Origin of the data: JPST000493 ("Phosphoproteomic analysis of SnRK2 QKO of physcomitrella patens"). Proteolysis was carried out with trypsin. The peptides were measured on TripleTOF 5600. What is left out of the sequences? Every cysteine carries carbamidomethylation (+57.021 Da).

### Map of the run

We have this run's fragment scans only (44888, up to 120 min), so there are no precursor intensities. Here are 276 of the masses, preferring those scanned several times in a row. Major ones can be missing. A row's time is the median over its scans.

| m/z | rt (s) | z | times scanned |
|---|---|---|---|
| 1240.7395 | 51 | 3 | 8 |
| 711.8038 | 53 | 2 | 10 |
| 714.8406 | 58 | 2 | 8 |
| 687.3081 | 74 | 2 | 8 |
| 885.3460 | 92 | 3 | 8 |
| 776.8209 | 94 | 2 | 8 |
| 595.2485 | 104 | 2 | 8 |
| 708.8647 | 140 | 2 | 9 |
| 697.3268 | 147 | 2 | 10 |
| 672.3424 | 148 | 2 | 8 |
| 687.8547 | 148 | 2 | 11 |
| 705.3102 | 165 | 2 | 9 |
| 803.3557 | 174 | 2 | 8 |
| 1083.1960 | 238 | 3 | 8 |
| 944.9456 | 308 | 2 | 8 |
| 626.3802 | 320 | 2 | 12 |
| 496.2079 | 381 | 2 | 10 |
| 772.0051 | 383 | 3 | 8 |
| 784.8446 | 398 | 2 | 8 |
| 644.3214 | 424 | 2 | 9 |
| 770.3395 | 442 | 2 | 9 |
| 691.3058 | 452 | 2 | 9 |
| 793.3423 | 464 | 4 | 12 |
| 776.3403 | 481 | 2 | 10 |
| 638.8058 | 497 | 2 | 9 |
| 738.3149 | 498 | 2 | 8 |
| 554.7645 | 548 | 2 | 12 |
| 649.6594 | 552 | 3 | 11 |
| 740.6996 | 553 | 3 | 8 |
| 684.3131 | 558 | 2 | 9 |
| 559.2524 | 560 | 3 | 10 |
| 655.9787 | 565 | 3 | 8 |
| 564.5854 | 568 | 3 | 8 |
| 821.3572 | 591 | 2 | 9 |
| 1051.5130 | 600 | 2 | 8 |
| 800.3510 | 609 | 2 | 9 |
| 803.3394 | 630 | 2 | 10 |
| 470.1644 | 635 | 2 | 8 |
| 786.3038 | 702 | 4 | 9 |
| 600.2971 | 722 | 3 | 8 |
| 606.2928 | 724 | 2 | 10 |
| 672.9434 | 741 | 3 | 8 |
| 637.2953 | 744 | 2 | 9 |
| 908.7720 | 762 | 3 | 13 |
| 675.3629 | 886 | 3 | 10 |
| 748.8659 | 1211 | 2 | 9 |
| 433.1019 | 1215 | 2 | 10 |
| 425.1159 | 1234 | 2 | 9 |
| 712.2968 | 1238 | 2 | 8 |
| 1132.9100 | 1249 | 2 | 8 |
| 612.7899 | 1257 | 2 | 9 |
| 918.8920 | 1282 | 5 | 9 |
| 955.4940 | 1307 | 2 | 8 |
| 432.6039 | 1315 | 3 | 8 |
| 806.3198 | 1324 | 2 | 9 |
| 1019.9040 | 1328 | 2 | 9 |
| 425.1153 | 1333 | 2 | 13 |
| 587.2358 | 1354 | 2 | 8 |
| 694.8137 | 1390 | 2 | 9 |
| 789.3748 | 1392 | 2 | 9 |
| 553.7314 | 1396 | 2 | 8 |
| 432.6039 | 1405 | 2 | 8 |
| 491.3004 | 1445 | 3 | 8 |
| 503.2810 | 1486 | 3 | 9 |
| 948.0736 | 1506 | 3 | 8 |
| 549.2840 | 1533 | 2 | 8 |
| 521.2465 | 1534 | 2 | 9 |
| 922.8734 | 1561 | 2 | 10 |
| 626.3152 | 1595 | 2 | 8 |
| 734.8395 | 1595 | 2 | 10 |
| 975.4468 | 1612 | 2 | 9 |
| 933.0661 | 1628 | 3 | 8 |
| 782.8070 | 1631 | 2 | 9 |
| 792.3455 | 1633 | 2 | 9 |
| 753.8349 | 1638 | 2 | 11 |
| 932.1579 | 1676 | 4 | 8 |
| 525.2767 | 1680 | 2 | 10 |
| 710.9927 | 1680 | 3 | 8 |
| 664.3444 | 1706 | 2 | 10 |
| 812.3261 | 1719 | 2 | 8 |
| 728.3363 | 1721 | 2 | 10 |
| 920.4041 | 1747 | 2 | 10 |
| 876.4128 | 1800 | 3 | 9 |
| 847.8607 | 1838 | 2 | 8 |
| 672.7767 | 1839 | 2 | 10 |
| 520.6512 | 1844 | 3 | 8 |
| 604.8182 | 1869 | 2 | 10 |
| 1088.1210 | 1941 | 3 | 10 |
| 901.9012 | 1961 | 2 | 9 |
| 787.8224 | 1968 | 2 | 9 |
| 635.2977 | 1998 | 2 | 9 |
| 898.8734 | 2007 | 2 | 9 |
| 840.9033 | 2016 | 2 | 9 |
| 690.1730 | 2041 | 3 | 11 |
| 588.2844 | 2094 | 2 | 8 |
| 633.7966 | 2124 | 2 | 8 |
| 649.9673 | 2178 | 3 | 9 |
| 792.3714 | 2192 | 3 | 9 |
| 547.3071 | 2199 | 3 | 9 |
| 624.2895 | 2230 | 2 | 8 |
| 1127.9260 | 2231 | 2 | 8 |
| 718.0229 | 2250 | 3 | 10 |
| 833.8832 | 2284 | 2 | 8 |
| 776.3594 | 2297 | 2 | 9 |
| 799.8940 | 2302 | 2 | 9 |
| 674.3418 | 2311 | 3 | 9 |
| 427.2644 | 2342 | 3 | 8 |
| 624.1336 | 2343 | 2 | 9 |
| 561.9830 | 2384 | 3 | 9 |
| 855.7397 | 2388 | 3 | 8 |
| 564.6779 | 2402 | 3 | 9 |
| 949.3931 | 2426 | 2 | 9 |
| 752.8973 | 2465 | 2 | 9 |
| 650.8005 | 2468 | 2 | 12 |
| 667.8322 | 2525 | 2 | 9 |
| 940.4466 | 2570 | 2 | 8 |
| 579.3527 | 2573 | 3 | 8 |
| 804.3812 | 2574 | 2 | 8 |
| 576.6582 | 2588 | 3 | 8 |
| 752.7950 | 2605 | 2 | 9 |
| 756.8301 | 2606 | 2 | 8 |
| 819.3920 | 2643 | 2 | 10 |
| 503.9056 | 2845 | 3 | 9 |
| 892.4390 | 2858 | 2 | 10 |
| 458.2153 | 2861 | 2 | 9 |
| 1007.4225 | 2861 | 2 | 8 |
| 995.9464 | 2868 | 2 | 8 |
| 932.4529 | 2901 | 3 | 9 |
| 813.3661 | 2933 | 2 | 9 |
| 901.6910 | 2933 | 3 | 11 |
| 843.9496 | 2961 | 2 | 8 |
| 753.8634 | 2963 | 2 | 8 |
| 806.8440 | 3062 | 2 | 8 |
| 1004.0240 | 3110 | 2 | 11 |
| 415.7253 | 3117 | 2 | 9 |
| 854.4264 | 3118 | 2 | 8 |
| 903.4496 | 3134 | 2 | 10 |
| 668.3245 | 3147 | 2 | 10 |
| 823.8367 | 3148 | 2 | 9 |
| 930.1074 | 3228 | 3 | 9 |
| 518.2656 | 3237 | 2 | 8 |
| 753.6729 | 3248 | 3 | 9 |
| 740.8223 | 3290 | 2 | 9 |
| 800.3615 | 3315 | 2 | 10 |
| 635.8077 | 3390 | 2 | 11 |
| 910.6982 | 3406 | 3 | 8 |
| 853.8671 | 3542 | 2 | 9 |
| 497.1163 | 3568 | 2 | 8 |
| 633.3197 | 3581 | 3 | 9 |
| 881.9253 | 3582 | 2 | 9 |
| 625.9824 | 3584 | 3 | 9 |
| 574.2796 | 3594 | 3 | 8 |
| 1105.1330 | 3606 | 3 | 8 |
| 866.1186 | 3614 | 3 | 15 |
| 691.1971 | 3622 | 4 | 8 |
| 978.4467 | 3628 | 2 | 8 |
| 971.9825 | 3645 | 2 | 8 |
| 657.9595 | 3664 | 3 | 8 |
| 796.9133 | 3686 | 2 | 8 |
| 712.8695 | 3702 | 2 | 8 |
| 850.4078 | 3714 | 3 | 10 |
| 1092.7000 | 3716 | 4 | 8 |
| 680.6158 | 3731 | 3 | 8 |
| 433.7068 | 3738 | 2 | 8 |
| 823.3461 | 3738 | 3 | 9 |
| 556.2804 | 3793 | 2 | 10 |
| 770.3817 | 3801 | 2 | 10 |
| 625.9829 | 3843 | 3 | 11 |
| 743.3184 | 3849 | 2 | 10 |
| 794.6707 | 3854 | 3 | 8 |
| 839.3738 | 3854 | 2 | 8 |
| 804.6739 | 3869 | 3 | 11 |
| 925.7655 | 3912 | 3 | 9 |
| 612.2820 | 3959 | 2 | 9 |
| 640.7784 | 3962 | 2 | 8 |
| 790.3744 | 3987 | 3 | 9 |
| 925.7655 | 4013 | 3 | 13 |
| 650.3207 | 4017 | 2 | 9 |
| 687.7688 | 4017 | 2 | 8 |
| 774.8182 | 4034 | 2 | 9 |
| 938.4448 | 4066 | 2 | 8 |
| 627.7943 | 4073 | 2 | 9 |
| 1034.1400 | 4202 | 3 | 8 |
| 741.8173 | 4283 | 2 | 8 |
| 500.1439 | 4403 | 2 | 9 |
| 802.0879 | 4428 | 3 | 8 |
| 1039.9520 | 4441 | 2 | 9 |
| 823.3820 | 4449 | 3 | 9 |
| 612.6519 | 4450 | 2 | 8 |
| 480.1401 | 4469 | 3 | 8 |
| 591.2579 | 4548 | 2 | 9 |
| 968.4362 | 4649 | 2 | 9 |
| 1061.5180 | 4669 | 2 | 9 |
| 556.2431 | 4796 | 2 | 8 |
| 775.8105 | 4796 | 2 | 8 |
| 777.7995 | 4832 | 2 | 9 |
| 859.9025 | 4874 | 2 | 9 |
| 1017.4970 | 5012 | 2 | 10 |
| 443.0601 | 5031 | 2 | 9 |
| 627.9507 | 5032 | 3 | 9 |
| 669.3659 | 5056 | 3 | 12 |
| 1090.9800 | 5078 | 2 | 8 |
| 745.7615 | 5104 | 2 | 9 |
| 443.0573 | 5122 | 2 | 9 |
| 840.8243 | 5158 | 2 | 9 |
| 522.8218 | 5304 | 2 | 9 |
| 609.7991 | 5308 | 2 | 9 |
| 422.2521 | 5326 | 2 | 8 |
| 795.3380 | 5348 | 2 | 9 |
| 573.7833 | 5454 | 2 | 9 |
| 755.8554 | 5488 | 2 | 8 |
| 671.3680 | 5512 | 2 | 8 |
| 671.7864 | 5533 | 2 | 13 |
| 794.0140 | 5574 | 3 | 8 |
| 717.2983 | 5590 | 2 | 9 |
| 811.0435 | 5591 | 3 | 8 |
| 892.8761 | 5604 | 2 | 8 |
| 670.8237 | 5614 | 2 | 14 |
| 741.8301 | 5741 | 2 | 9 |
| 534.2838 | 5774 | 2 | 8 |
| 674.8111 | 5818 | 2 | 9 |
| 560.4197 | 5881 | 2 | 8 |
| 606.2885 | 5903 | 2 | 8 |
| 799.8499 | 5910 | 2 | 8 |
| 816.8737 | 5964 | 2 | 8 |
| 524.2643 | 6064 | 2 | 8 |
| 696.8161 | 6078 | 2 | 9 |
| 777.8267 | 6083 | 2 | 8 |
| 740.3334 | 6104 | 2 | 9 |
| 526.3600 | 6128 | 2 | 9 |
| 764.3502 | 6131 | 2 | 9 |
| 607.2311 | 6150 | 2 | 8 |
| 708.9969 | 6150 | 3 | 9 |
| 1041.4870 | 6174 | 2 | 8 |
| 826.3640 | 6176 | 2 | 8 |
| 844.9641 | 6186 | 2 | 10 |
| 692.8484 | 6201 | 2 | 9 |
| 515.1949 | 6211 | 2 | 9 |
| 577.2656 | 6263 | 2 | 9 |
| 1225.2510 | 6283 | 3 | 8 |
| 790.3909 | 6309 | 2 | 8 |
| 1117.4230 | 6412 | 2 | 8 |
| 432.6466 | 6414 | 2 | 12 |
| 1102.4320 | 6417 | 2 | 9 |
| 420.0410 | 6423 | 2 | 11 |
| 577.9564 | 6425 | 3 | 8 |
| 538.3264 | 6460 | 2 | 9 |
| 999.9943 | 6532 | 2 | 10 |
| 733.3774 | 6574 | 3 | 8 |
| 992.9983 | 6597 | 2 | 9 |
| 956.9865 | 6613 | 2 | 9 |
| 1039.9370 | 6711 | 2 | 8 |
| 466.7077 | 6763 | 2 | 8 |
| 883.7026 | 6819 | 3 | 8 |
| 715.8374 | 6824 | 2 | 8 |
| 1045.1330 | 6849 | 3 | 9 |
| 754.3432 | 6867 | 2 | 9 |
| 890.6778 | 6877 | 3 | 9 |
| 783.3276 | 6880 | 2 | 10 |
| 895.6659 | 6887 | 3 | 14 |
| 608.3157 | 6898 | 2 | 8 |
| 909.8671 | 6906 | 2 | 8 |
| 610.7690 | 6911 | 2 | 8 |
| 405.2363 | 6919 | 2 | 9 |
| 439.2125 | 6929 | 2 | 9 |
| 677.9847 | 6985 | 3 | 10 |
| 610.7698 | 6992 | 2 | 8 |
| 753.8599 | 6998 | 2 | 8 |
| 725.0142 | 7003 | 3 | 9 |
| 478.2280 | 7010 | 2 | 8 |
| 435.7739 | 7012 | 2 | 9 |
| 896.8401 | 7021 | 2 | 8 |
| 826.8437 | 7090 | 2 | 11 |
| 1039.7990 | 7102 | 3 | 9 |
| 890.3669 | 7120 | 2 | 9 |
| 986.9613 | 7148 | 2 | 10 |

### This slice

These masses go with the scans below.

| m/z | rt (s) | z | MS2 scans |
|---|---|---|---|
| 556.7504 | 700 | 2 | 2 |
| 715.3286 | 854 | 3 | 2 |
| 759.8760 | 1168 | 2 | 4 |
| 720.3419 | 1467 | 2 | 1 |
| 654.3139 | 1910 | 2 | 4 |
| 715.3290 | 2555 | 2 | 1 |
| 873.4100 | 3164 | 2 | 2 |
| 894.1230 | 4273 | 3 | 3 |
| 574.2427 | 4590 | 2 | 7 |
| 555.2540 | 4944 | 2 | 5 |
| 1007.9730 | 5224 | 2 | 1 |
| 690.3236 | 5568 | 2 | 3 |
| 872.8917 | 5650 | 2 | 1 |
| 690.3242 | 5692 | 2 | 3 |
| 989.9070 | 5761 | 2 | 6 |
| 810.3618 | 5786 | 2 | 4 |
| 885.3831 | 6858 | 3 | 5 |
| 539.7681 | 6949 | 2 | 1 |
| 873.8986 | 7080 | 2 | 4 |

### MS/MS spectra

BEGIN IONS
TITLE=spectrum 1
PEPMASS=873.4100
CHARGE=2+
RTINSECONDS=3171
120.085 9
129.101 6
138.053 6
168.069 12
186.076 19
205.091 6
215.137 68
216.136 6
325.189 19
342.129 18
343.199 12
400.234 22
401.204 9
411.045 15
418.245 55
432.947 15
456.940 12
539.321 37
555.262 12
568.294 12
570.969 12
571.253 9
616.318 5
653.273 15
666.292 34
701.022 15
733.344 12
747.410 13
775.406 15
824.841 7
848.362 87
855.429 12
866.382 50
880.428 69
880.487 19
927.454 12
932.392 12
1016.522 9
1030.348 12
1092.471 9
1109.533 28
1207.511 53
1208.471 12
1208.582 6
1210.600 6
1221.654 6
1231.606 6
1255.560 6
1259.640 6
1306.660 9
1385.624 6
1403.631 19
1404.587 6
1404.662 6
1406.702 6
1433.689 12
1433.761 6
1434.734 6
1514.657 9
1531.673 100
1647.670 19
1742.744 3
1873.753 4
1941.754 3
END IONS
Matched peaks: 215.137 -> y2, 325.189 -> y3-H2O, 342.129 -> internal PED, 343.199 -> y3, 539.321 -> y5, 555.262 -> b10-H3PO4++, 568.294 -> b5-H3PO4, 848.362 -> b7-H2O, 866.382 -> b7, 880.428 -> y8, 1092.471 -> b9, 1109.533 -> b10-H3PO4, 1207.511 -> b10, 1385.624 -> b12-H2O, 1403.631 -> b12, 1433.689 -> b13-H3PO4, 1514.657 -> b13-NH3, 1531.673 -> b13
Possible peptides:
#1 RNS[+79.9663]IDSLPEDPVQPV (0.70)
#2 RNSIDS[+79.9663]LPEDPVQPV (0.15)

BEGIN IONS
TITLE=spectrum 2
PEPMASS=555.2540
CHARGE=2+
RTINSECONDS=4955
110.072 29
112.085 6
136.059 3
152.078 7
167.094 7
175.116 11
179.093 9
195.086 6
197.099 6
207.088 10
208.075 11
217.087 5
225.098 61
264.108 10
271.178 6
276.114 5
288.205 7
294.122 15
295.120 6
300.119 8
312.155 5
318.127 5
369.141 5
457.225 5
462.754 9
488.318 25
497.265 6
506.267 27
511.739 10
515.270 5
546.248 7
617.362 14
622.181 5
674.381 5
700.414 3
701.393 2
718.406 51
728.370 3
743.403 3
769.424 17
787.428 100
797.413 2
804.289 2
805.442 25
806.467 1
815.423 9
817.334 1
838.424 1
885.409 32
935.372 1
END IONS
Matched peaks: 110.072 -> imm H, 112.085 -> imm R-NH3, 175.116 -> y1, 207.088 -> b2-H2O, 225.098 -> b2, 271.178 -> y2-NH3, 288.205 -> y2, 294.122 -> b3-H3PO4, 300.119 -> internal TES-H2O, 318.127 -> internal TES, 462.754 -> y8-H3PO4++, 488.318 -> y4, 506.267 -> parent-H3PO4++, 511.739 -> y8++, 546.248 -> parent-H2O++, 617.362 -> y5, 622.181 -> b5, 701.393 -> y6-NH3, 718.406 -> y6, 787.428 -> y7-H3PO4, 804.289 -> b7-H2O, 885.409 -> y7, 935.372 -> b8
Possible peptides:
#1 SHS[+79.9663]TESLLR (0.99)

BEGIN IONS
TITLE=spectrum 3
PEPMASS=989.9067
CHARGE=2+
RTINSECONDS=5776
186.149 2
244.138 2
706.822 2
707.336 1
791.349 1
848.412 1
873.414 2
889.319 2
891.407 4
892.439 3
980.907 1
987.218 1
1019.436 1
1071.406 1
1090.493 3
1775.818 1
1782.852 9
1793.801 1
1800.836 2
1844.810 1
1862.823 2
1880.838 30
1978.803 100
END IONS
Matched peaks: 244.138 -> b2, 791.349 -> y7-H3PO4, 848.412 -> b17-H3PO4++, 889.319 -> y7, 891.407 -> b9, 980.907 -> parent-H2O++, 1019.436 -> b10, 1071.406 -> y9-NH3, 1090.493 -> b11, 1775.818 -> b17-H2O, 1793.801 -> b17, 1978.803 -> parent
Possible peptides:
#1 SRPSGGFSDQAPRS[+79.9663]PVSS[+79.9663] (0.70)
#2 SRPSGGFSDQAPRSPVS[+79.9663]S[+79.9663] (0.10)
#3 SRPSGGFSDQAPRS[+79.9663]PVS[+79.9663]S (0.05)

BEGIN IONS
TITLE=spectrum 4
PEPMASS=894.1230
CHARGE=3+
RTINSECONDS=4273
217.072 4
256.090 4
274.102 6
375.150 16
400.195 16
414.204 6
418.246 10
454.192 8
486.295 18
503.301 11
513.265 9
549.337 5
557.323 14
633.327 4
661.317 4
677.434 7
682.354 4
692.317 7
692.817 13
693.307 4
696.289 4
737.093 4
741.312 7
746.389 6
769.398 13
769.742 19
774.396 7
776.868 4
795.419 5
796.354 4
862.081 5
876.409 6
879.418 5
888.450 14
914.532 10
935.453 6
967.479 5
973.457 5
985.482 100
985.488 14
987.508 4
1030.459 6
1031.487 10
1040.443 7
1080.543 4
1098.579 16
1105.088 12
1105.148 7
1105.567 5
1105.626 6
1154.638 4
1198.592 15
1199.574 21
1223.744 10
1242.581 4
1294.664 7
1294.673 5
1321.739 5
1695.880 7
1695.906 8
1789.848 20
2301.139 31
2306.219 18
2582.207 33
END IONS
Matched peaks: 256.090 -> b3-H2O, 274.102 -> b3, 375.150 -> b4, 454.192 -> b5-H2O, 486.295 -> y4, 549.337 -> internal PPLLQ, 557.323 -> y5, 677.434 -> internal PPLLQK, 682.354 -> b7, 795.419 -> b8, 888.450 -> parent-NH3+++, 967.479 -> y9-H2O, 985.482 -> y9, 1080.543 -> y10-H2O, 1098.579 -> y10, 1105.088 -> y20++, 1294.673 -> y12, 1695.880 -> b16, 2306.219 -> y21
Possible peptides:
#1 ASDTPPLLQKPAS[+79.9663]PVIPTDDAPLEK (0.90)

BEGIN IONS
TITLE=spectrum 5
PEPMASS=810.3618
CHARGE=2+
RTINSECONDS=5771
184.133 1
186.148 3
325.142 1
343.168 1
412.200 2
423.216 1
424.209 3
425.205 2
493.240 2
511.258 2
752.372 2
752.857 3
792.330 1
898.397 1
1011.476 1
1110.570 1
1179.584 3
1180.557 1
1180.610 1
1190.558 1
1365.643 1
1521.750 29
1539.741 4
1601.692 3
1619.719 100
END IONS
Matched peaks: 343.168 -> b3, 412.200 -> b4-H3PO4, 493.240 -> y5, 511.258 -> b5-H3PO4, 898.397 -> y9, 1011.476 -> y10, 1110.570 -> y11, 1179.584 -> y12-H3PO4, 1365.643 -> y14-H3PO4, 1619.719 -> parent
Possible peptides:
#1 RADS[+79.9663]VLQGGYSSSGR (0.90)

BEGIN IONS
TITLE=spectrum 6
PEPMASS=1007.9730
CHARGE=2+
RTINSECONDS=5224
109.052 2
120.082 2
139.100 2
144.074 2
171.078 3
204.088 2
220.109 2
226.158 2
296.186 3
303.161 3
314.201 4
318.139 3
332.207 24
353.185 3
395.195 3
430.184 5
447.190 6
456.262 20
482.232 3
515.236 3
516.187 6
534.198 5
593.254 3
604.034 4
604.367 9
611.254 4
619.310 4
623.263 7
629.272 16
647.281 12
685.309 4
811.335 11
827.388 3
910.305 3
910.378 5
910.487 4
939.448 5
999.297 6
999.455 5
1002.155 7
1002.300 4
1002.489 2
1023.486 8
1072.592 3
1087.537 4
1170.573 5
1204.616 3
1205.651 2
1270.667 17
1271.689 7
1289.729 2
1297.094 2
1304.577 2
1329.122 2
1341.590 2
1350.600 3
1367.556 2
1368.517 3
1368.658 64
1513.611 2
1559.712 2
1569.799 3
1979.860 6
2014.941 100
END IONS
Matched peaks: 120.082 -> imm F, 171.078 -> b2-H2O, 456.262 -> y4, 516.187 -> b5-H2O, 534.198 -> b5, 623.263 -> y5, 629.272 -> b6-H2O, 647.281 -> b6, 811.335 -> y7, 827.388 -> b8-H2O, 999.455 -> parent-NH3++, 1023.486 -> y9, 1072.592 -> y10-H3PO4, 1087.537 -> b10-H2O, 1170.573 -> y10, 1204.616 -> b11, 1270.667 -> y12-H3PO4, 1368.658 -> y12, 1559.712 -> b14, 2014.941 -> parent
Possible peptides:
#1 STEESIPTFLVTSS[+79.9663]PPSR (0.85)

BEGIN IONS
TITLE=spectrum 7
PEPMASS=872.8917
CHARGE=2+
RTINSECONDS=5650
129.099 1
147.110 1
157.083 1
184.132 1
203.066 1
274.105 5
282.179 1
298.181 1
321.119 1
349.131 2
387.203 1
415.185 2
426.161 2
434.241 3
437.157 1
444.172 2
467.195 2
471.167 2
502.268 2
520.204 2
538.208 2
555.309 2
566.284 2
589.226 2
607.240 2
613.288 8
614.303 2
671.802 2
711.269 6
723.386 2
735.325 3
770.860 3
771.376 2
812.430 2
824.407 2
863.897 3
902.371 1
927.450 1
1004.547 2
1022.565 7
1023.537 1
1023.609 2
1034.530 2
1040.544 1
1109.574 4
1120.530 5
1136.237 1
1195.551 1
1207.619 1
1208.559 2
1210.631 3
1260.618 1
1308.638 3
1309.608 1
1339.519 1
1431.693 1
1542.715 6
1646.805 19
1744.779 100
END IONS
Matched peaks: 203.066 -> b2, 274.105 -> b3, 282.179 -> internal PIA, 387.203 -> y5-H3PO4, 520.204 -> b5-H2O, 538.208 -> b5, 555.309 -> y12-H3PO4++, 566.284 -> b11++, 607.240 -> b6-H2O, 613.288 -> y7-H3PO4, 711.269 -> y7, 812.430 -> y9-H3PO4, 863.897 -> parent-H2O++, 1022.565 -> y11-H3PO4, 1034.530 -> b10, 1109.574 -> y12-H3PO4, 1120.530 -> y11, 1210.631 -> y13-H3PO4, 1260.618 -> b12, 1308.638 -> y13, 1431.693 -> b15, 1542.715 -> y15, 1744.779 -> parent
Possible peptides:
#1 SDAYTSPIAKPEGGGS[+79.9663]K (0.99)

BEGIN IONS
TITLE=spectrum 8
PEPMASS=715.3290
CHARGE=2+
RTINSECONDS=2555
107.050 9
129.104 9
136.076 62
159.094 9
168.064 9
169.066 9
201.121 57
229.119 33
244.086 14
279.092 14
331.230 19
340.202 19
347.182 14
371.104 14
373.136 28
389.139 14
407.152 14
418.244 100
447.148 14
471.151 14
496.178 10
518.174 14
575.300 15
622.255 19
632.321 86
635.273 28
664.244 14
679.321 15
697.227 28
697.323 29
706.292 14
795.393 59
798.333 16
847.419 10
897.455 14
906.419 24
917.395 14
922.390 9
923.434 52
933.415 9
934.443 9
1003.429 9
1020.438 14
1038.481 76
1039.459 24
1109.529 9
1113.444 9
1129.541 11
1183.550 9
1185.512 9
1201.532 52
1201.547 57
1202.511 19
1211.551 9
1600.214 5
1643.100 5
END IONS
Matched peaks: 129.104 -> y1-H2O, 136.076 -> imm Y, 201.121 -> a2, 229.119 -> b2, 331.230 -> y3, 373.136 -> internal GEDA, 407.152 -> internal YDQ, 575.300 -> y5, 632.321 -> y6, 635.273 -> b5, 795.393 -> y7, 798.333 -> b6, 906.419 -> y8-NH3, 923.434 -> y8, 1038.481 -> y9, 1183.550 -> y10-H2O, 1201.532 -> y10
Possible peptides:
#1 DIYDQYGEDALK (0.50)
#2 DLYDQYGEDALK (0.50)

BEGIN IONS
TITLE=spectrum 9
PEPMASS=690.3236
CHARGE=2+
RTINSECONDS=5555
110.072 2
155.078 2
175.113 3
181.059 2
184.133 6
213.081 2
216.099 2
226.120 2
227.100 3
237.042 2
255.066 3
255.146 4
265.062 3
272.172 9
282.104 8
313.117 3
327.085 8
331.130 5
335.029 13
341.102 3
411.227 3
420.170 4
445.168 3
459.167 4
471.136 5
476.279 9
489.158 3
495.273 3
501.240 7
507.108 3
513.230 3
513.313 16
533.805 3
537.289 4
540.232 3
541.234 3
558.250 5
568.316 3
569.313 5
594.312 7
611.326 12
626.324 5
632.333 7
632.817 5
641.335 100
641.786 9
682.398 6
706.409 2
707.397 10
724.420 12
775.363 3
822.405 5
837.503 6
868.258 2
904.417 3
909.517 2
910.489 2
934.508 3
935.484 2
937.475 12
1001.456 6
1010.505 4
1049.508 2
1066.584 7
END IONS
Matched peaks: 216.099 -> b2, 255.146 -> y2-NH3, 272.172 -> y2, 313.117 -> b3-H2O, 331.130 -> b3, 445.168 -> b4, 476.279 -> y9-H3PO4++, 540.232 -> b5-H2O, 541.234 -> b5-NH3, 558.250 -> b5, 611.326 -> y6-H3PO4, 641.335 -> parent-H3PO4++, 724.420 -> y7-H3PO4, 822.405 -> y7, 837.503 -> y8-H3PO4, 935.484 -> y8, 1010.505 -> b10-H3PO4, 1049.508 -> y9, 1066.584 -> y10-H3PO4
Possible peptides:
#1 SQDNILGS[+79.9663]GRPR (0.99)

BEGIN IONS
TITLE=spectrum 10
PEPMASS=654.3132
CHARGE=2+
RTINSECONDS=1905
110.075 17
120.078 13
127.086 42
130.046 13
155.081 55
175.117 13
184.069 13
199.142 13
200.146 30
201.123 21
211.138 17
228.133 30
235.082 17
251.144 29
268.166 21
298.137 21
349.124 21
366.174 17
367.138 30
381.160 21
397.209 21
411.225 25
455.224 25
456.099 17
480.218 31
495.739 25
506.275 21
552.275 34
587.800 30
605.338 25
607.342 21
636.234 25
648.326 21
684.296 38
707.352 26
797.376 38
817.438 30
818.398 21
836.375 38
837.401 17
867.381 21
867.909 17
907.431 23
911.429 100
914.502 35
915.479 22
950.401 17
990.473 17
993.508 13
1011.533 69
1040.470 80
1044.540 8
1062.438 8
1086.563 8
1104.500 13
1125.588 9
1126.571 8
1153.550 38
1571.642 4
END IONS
Matched peaks: 127.086 -> a2, 155.081 -> b2, 228.133 -> internal NL, 268.166 -> b3, 367.138 -> internal NDH, 397.209 -> b4, 455.224 -> y4, 480.218 -> internal LNDH, 495.739 -> b9++, 552.275 -> b10++, 587.800 -> b11++, 684.296 -> y6, 797.376 -> y7, 836.375 -> b8-NH3, 911.429 -> y8, 990.473 -> b9, 1040.470 -> y9, 1153.550 -> y10
Possible peptides:
#1 GPLENLNDHLAD (0.99)

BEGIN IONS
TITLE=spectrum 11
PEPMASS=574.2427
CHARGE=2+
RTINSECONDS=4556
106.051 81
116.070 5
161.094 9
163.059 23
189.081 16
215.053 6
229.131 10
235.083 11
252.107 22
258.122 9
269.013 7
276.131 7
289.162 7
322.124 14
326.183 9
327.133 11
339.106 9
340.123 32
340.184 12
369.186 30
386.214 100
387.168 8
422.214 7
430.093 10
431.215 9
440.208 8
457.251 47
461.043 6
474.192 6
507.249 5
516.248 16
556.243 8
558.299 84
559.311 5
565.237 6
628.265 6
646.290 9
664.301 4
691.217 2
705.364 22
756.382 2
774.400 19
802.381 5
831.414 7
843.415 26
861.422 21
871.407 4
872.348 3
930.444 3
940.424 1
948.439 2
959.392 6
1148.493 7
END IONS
Matched peaks: 161.094 -> a2, 229.131 -> y5++, 289.162 -> y3, 369.186 -> y4-NH3, 386.214 -> y4, 431.215 -> y9-H3PO4++, 457.251 -> y5, 558.299 -> y6, 565.237 -> parent-H2O++, 664.301 -> b7-H3PO4, 705.364 -> y7, 861.422 -> y9-H3PO4, 959.392 -> y9
Possible peptides:
#1 TSSS[+79.9663]FTAPGGR (0.90)
#2 TSS[+79.9663]SFTAPGGR (0.10)

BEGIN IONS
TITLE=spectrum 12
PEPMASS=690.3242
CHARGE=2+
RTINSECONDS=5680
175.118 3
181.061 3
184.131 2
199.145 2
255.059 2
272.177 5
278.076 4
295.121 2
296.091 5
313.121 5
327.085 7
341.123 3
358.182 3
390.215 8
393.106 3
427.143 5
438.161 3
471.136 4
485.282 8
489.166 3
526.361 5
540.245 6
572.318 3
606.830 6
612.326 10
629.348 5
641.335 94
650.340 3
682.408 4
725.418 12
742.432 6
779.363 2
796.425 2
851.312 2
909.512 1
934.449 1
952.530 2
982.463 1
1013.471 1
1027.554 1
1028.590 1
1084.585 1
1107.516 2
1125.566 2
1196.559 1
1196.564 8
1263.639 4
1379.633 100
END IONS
Matched peaks: 175.118 -> y1, 358.182 -> internal GSGR, 485.282 -> y9++, 540.245 -> b5-H3PO4, 606.830 -> y11++, 612.326 -> y6-NH3, 629.348 -> y6, 641.335 -> parent-H3PO4++, 742.432 -> y7, 952.530 -> y9-NH3, 1084.585 -> y10, 1379.633 -> parent
Possible peptides:
#1 S[+79.9663]QDNILGSGRPR (0.99)

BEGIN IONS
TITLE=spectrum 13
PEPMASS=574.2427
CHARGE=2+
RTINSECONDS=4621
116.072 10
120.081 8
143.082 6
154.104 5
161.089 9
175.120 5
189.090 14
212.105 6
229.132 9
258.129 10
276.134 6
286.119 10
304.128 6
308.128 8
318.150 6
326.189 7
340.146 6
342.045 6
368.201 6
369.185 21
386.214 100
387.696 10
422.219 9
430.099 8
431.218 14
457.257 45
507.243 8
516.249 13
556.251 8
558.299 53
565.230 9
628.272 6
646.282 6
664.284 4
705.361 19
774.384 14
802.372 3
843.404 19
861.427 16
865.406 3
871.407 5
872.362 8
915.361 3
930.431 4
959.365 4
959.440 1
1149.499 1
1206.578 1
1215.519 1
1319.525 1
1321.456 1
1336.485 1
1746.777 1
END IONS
The same precursor as scan 11. Shared peaks include scan 11's y4, y5, y5++, y6 and y7.
Matched peaks: 120.081 -> imm F, 161.089 -> a2, 175.120 -> y1, 189.090 -> b2, 212.105 -> internal PGG, 229.132 -> y5++, 369.185 -> y4-NH3, 386.214 -> y4, 387.696 -> y8-H3PO4++, 431.218 -> y9-H3PO4++, 457.257 -> y5, 558.299 -> y6, 565.230 -> parent-H2O++, 664.284 -> b7-H3PO4, 705.361 -> y7, 774.384 -> y8-H3PO4, 861.427 -> y9-H3PO4, 872.362 -> y8
Possible peptides:
#1 TSSS[+79.9663]FTAPGGR (0.99)

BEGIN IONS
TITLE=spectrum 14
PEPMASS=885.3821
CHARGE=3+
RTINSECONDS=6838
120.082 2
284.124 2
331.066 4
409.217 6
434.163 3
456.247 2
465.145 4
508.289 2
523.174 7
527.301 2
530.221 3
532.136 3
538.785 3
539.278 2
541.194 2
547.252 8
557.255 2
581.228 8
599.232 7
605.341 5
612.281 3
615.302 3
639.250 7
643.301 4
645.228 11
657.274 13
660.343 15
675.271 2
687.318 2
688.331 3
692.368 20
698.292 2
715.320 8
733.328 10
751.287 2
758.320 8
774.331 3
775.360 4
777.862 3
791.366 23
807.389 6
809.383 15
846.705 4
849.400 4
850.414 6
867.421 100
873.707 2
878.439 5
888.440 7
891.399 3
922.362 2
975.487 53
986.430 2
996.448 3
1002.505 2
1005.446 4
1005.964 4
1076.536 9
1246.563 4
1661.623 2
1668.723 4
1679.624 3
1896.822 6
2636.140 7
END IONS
Matched peaks: 120.082 -> imm F, 284.124 -> internal PAD, 331.066 -> b2, 409.217 -> y3, 434.163 -> b4-H3PO4, 456.247 -> internal NLLD, 508.289 -> y4, 532.136 -> b4, 547.252 -> b5-H3PO4, 605.341 -> y5, 612.281 -> y11++, 645.228 -> b5, 660.343 -> b6-H3PO4, 692.368 -> y6, 758.320 -> b6, 775.360 -> b7-H3PO4, 807.389 -> y7, 878.439 -> y8, 888.440 -> b8-H3PO4, 891.399 -> y16++, 975.487 -> y9, 986.430 -> b8, 996.448 -> y18-H2O++, 1002.505 -> b9-H3PO4, 1005.446 -> y18++, 1076.536 -> y10, 1246.563 -> b11-H3PO4, 1661.623 -> b14-H2O, 1668.723 -> y15, 1679.624 -> b14, 1896.822 -> y17
Possible peptides:
#1 S[+79.9663]YSNLLDLNEDSM[+15.9949]TPADSPVSFR (0.85)
#2 SYS[+79.9663]NLLDLNEDSM[+15.9949]TPADSPVSFR (0.15)

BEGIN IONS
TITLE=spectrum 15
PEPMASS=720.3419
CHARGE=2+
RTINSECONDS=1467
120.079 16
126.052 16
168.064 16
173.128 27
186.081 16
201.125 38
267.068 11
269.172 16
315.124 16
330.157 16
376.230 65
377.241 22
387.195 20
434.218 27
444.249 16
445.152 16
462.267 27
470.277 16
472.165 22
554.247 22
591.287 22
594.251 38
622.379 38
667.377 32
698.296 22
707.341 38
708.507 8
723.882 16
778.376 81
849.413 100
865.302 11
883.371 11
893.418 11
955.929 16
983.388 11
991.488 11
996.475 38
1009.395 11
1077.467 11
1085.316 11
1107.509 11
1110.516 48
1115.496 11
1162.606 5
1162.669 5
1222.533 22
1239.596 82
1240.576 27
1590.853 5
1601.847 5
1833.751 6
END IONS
Matched peaks: 120.079 -> imm F, 173.128 -> a2, 201.125 -> b2, 434.218 -> y4, 591.287 -> b5, 594.251 -> y5, 707.341 -> y6, 778.376 -> y7, 849.413 -> y8, 996.475 -> y9, 1107.509 -> b10, 1110.516 -> y10, 1222.533 -> y11-NH3
Possible peptides:
#1 TVENFAALCTGEK (0.99)

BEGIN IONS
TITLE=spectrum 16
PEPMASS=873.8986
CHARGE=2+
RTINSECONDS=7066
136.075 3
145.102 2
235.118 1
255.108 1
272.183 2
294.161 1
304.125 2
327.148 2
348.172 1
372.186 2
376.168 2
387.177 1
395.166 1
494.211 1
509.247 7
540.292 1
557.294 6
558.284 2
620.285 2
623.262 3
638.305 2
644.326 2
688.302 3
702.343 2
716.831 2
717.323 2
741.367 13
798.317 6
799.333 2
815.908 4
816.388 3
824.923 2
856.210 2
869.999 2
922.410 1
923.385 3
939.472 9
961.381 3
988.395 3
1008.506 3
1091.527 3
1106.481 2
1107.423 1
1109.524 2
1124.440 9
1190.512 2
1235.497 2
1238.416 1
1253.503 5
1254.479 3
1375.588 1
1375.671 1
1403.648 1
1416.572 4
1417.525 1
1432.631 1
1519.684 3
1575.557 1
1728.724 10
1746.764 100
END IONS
Matched peaks: 372.186 -> b5, 557.294 -> y5, 644.326 -> y6, 688.302 -> y13++, 716.831 -> y14++, 741.367 -> y7, 824.923 -> parent-H3PO4++, 939.472 -> y9, 988.395 -> b11-H2O, 1008.506 -> y10-H3PO4, 1106.481 -> y10, 1109.524 -> y11-H3PO4, 1190.512 -> b13, 1375.588 -> y13, 1432.631 -> y14, 1519.684 -> y15
Possible peptides:
#1 AGVSGPATS[+79.9663]PTPSPGMPR (0.98)

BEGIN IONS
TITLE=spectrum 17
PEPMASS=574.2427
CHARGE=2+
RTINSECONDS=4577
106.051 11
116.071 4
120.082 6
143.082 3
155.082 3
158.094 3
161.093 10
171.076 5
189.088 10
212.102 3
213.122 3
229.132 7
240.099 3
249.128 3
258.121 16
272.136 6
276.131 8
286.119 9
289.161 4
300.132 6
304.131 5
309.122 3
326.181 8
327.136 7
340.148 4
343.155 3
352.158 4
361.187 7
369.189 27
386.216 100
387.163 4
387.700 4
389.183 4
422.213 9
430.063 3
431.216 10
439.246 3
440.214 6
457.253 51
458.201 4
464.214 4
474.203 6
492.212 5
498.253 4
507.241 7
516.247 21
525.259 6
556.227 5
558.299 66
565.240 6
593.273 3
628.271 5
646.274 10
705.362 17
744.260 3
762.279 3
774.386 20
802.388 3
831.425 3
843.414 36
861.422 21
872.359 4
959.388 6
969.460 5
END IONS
Same precursor as scan 11 and at about the same time. The peaks in common include that scan's y3, y4, y5, y5++, y6, y7 and y9.
Matched peaks: 120.082 -> imm F, 155.082 -> internal PG, 158.094 -> y1-NH3, 161.093 -> a2, 171.076 -> b2-H2O, 189.088 -> b2, 212.102 -> internal PGG, 229.132 -> y5++, 272.136 -> y3-NH3, 289.161 -> y3, 369.189 -> y4-NH3, 386.216 -> y4, 387.700 -> y8-H3PO4++, 431.216 -> y9-H3PO4++, 457.253 -> y5, 492.212 -> b5-H3PO4, 525.259 -> parent-H3PO4++, 558.299 -> y6, 565.240 -> parent-H2O++, 705.362 -> y7, 744.260 -> b7-H2O, 762.279 -> b7, 774.386 -> y8-H3PO4, 861.422 -> y9-H3PO4, 872.359 -> y8, 959.388 -> y9
Possible peptides:
#1 TSSS[+79.9663]FTAPGGR (0.99)

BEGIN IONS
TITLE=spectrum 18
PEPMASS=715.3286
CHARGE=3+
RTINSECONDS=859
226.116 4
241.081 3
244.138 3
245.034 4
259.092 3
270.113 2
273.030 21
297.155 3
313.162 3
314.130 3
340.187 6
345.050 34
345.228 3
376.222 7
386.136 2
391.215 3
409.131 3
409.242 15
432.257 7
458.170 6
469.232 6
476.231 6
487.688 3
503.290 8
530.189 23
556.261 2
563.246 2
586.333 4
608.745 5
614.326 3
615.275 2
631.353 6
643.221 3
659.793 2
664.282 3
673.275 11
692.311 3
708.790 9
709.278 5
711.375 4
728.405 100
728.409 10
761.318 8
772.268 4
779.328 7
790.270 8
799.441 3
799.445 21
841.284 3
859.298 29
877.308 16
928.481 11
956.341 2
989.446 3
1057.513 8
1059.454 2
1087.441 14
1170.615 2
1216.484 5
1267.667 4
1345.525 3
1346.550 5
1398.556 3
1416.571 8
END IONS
Matched peaks: 226.116 -> internal PQ, 241.081 -> internal EE-H2O, 244.138 -> b2, 259.092 -> internal EE, 297.155 -> internal APQ, 313.162 -> b3-H3PO4, 340.187 -> internal PLE, 345.228 -> y3, 391.215 -> y8-H2O++, 432.257 -> y4, 469.232 -> internal PLEE, 476.231 -> b4-H3PO4, 487.688 -> b8++, 503.290 -> y5, 563.246 -> b5-H3PO4, 608.745 -> b10++, 614.326 -> y6-NH3, 631.353 -> y6, 643.221 -> b5-H2O, 659.793 -> b12-H3PO4++, 673.275 -> b11++, 692.311 -> b6-H3PO4, 708.790 -> b12++, 711.375 -> y7-NH3, 728.405 -> y7, 772.268 -> b6-H2O, 779.328 -> b7-H3PO4, 790.270 -> b6, 799.441 -> y8, 859.298 -> b7-H2O, 877.308 -> b7, 928.481 -> y9, 956.341 -> b8-H2O, 1057.513 -> y10, 1059.454 -> a9, 1087.441 -> b9, 1170.615 -> y11, 1216.484 -> b10, 1267.667 -> y12, 1345.525 -> b11, 1398.556 -> b12-H2O, 1416.571 -> b12
Possible peptides:
#1 RSS[+79.9663]YSESPLEEAPQASVAR (0.70)
#2 RS[+79.9663]SYSESPLEEAPQASVAR (0.20)
#3 RSSY[+79.9663]SESPLEEAPQASVAR (0.10)

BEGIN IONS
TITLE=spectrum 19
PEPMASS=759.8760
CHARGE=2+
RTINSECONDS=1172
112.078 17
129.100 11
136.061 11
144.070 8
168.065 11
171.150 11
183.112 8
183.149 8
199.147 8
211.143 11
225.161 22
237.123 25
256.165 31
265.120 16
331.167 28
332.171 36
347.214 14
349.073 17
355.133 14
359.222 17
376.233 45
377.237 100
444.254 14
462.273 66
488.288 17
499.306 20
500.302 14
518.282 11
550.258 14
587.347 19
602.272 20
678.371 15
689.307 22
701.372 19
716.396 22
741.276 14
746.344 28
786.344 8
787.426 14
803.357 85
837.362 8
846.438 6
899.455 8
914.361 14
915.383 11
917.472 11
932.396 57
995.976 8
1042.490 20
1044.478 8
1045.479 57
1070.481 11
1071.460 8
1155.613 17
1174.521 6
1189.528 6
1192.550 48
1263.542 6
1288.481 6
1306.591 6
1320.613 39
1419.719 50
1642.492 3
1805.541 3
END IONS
Matched peaks: 171.150 -> a2, 199.147 -> b2, 256.165 -> b3, 587.347 -> b6, 602.272 -> y5, 689.307 -> y6, 716.396 -> b7, 746.344 -> y7, 803.357 -> y8, 899.455 -> b10-H2O, 915.383 -> y9-NH3, 917.472 -> b10, 932.396 -> y9, 1045.479 -> y10, 1174.521 -> y11-H2O, 1192.550 -> y11, 1320.613 -> y13
Possible peptides:
#1 VVGAFLEGGSPDENK (0.99)

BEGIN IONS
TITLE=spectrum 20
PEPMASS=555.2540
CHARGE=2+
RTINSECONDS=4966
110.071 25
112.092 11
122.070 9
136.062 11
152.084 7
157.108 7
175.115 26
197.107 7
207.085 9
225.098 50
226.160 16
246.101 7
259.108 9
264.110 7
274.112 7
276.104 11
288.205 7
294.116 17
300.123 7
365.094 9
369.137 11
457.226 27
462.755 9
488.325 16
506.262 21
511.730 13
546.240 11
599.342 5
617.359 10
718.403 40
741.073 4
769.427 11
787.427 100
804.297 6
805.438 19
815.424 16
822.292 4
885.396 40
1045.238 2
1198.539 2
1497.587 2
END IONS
Same precursor as scan 2 and at about the same time. Shared peaks include scan 2's b2, y1, y2, y4, y5, y6, y7 and y8++.
Matched peaks: 110.071 -> imm H, 157.108 -> y1-H2O, 175.115 -> y1, 197.107 -> a2, 207.085 -> b2-H2O, 225.098 -> b2, 288.205 -> y2, 294.116 -> b3-H3PO4, 462.755 -> y8-H3PO4++, 488.325 -> y4, 506.262 -> parent-H3PO4++, 511.730 -> y8++, 546.240 -> parent-H2O++, 599.342 -> y5-H2O, 617.359 -> y5, 718.403 -> y6, 787.427 -> y7-H3PO4, 804.297 -> b7-H2O, 822.292 -> b7, 885.396 -> y7
Possible peptides:
#1 SHS[+79.9663]TESLLR (0.98)

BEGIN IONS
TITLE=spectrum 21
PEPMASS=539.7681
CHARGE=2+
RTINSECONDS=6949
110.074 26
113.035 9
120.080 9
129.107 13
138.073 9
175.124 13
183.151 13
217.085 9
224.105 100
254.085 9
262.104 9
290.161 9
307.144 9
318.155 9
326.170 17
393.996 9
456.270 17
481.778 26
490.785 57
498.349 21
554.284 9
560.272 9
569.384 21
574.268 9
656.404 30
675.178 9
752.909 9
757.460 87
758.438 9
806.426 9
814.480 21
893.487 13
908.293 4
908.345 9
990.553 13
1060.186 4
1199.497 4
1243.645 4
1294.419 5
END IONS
Matched peaks: 224.105 -> b3-H3PO4, 456.270 -> y9++, 490.785 -> parent-H3PO4++, 498.349 -> y4, 569.384 -> y5, 656.404 -> y6, 757.460 -> y7, 806.426 -> b9-H3PO4, 814.480 -> y8
Possible peptides:
#1 S[+79.9663]PGTSAPLLR (0.99)

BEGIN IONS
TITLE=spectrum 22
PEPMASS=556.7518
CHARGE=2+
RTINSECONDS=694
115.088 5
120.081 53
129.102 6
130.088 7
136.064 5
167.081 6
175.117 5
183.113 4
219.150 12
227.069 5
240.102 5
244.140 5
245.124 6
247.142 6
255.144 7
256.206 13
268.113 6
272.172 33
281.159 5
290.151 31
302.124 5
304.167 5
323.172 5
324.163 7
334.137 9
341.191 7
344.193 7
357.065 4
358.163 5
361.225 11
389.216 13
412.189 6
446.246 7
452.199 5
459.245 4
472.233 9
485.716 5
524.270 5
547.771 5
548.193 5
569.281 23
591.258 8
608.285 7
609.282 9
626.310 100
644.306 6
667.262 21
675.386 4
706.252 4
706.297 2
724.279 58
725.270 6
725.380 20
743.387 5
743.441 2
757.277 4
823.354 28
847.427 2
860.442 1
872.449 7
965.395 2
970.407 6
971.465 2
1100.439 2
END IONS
Matched peaks: 115.088 -> a2, 120.081 -> imm F, 175.117 -> y1, 219.150 -> internal FV-CO, 247.142 -> internal FV, 255.144 -> y2-NH3, 272.172 -> y2, 290.151 -> b3, 304.167 -> internal FVG, 334.137 -> y5++, 341.191 -> y3-H3PO4, 361.225 -> a4, 389.216 -> b4, 446.246 -> b5, 472.233 -> y4-H3PO4, 485.716 -> y8++, 569.281 -> y5-H3PO4, 626.310 -> y6-H3PO4, 667.262 -> y5, 724.279 -> y6, 725.380 -> y7-H3PO4, 823.354 -> y7, 872.449 -> y8-H3PO4, 970.407 -> y8
Possible peptides:
#1 AAFVGPMS[+79.9663]PR (0.99)

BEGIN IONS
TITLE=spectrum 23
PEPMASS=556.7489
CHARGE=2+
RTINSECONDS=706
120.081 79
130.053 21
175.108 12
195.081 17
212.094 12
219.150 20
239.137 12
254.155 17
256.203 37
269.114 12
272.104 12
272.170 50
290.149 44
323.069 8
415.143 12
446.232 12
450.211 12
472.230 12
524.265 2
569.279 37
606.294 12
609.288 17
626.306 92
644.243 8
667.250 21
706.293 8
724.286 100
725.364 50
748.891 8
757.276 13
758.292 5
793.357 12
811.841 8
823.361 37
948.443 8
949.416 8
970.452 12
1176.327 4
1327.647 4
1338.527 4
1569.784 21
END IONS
The same precursor as scan 22 and at about the same time. The peaks in common include that scan's b3, y2, y5, y6 and y7.
Matched peaks: 120.081 -> imm F, 272.170 -> y2, 290.149 -> b3, 446.232 -> b5, 472.230 -> y4-H3PO4, 569.279 -> y5-H3PO4, 626.306 -> y6-H3PO4, 667.250 -> y5, 724.286 -> y6, 725.364 -> y7-H3PO4, 823.361 -> y7
Possible peptides:
#1 AAFVGPMS[+79.9663]PR (0.98)

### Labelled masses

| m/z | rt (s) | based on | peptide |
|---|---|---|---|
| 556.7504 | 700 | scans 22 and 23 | AAFVGPMS[+79.9663]PR |
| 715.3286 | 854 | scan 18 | RSS[+79.9663]YSESPLEEAPQASVAR (site uncertain) |
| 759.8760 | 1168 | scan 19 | VVGAFLEGGSPDENK |
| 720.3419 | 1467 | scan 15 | TVENFAALCTGEK |
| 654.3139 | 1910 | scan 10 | GPLENLNDHLAD |
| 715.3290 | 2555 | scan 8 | DIYDQYGEDALK (I or L uncertain) |
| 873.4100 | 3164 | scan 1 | RNS[+79.9663]IDSLPEDPVQPV (site uncertain) |
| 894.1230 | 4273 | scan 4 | ASDTPPLLQKPAS[+79.9663]PVIPTDDAPLEK |
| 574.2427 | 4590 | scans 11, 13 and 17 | TSSS[+79.9663]FTAPGGR |
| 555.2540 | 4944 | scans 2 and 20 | SHS[+79.9663]TESLLR |
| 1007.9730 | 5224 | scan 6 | STEESIPTFLVTSS[+79.9663]PPSR |
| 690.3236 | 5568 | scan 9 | SQDNILGS[+79.9663]GRPR |
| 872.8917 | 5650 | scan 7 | SDAYTSPIAKPEGGGS[+79.9663]K |
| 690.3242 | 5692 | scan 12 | S[+79.9663]QDNILGSGRPR |
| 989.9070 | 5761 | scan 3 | SRPSGGFSDQAPRS[+79.9663]PVSS[+79.9663] (site uncertain) |
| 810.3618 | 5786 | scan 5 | RADS[+79.9663]VLQGGYSSSGR |
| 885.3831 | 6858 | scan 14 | S[+79.9663]YSNLLDLNEDSM[+15.9949]TPADSPVSFR (site uncertain) |
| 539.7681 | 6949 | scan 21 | S[+79.9663]PGTSAPLLR |
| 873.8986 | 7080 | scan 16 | AGVSGPATS[+79.9663]PTPSPGMPR |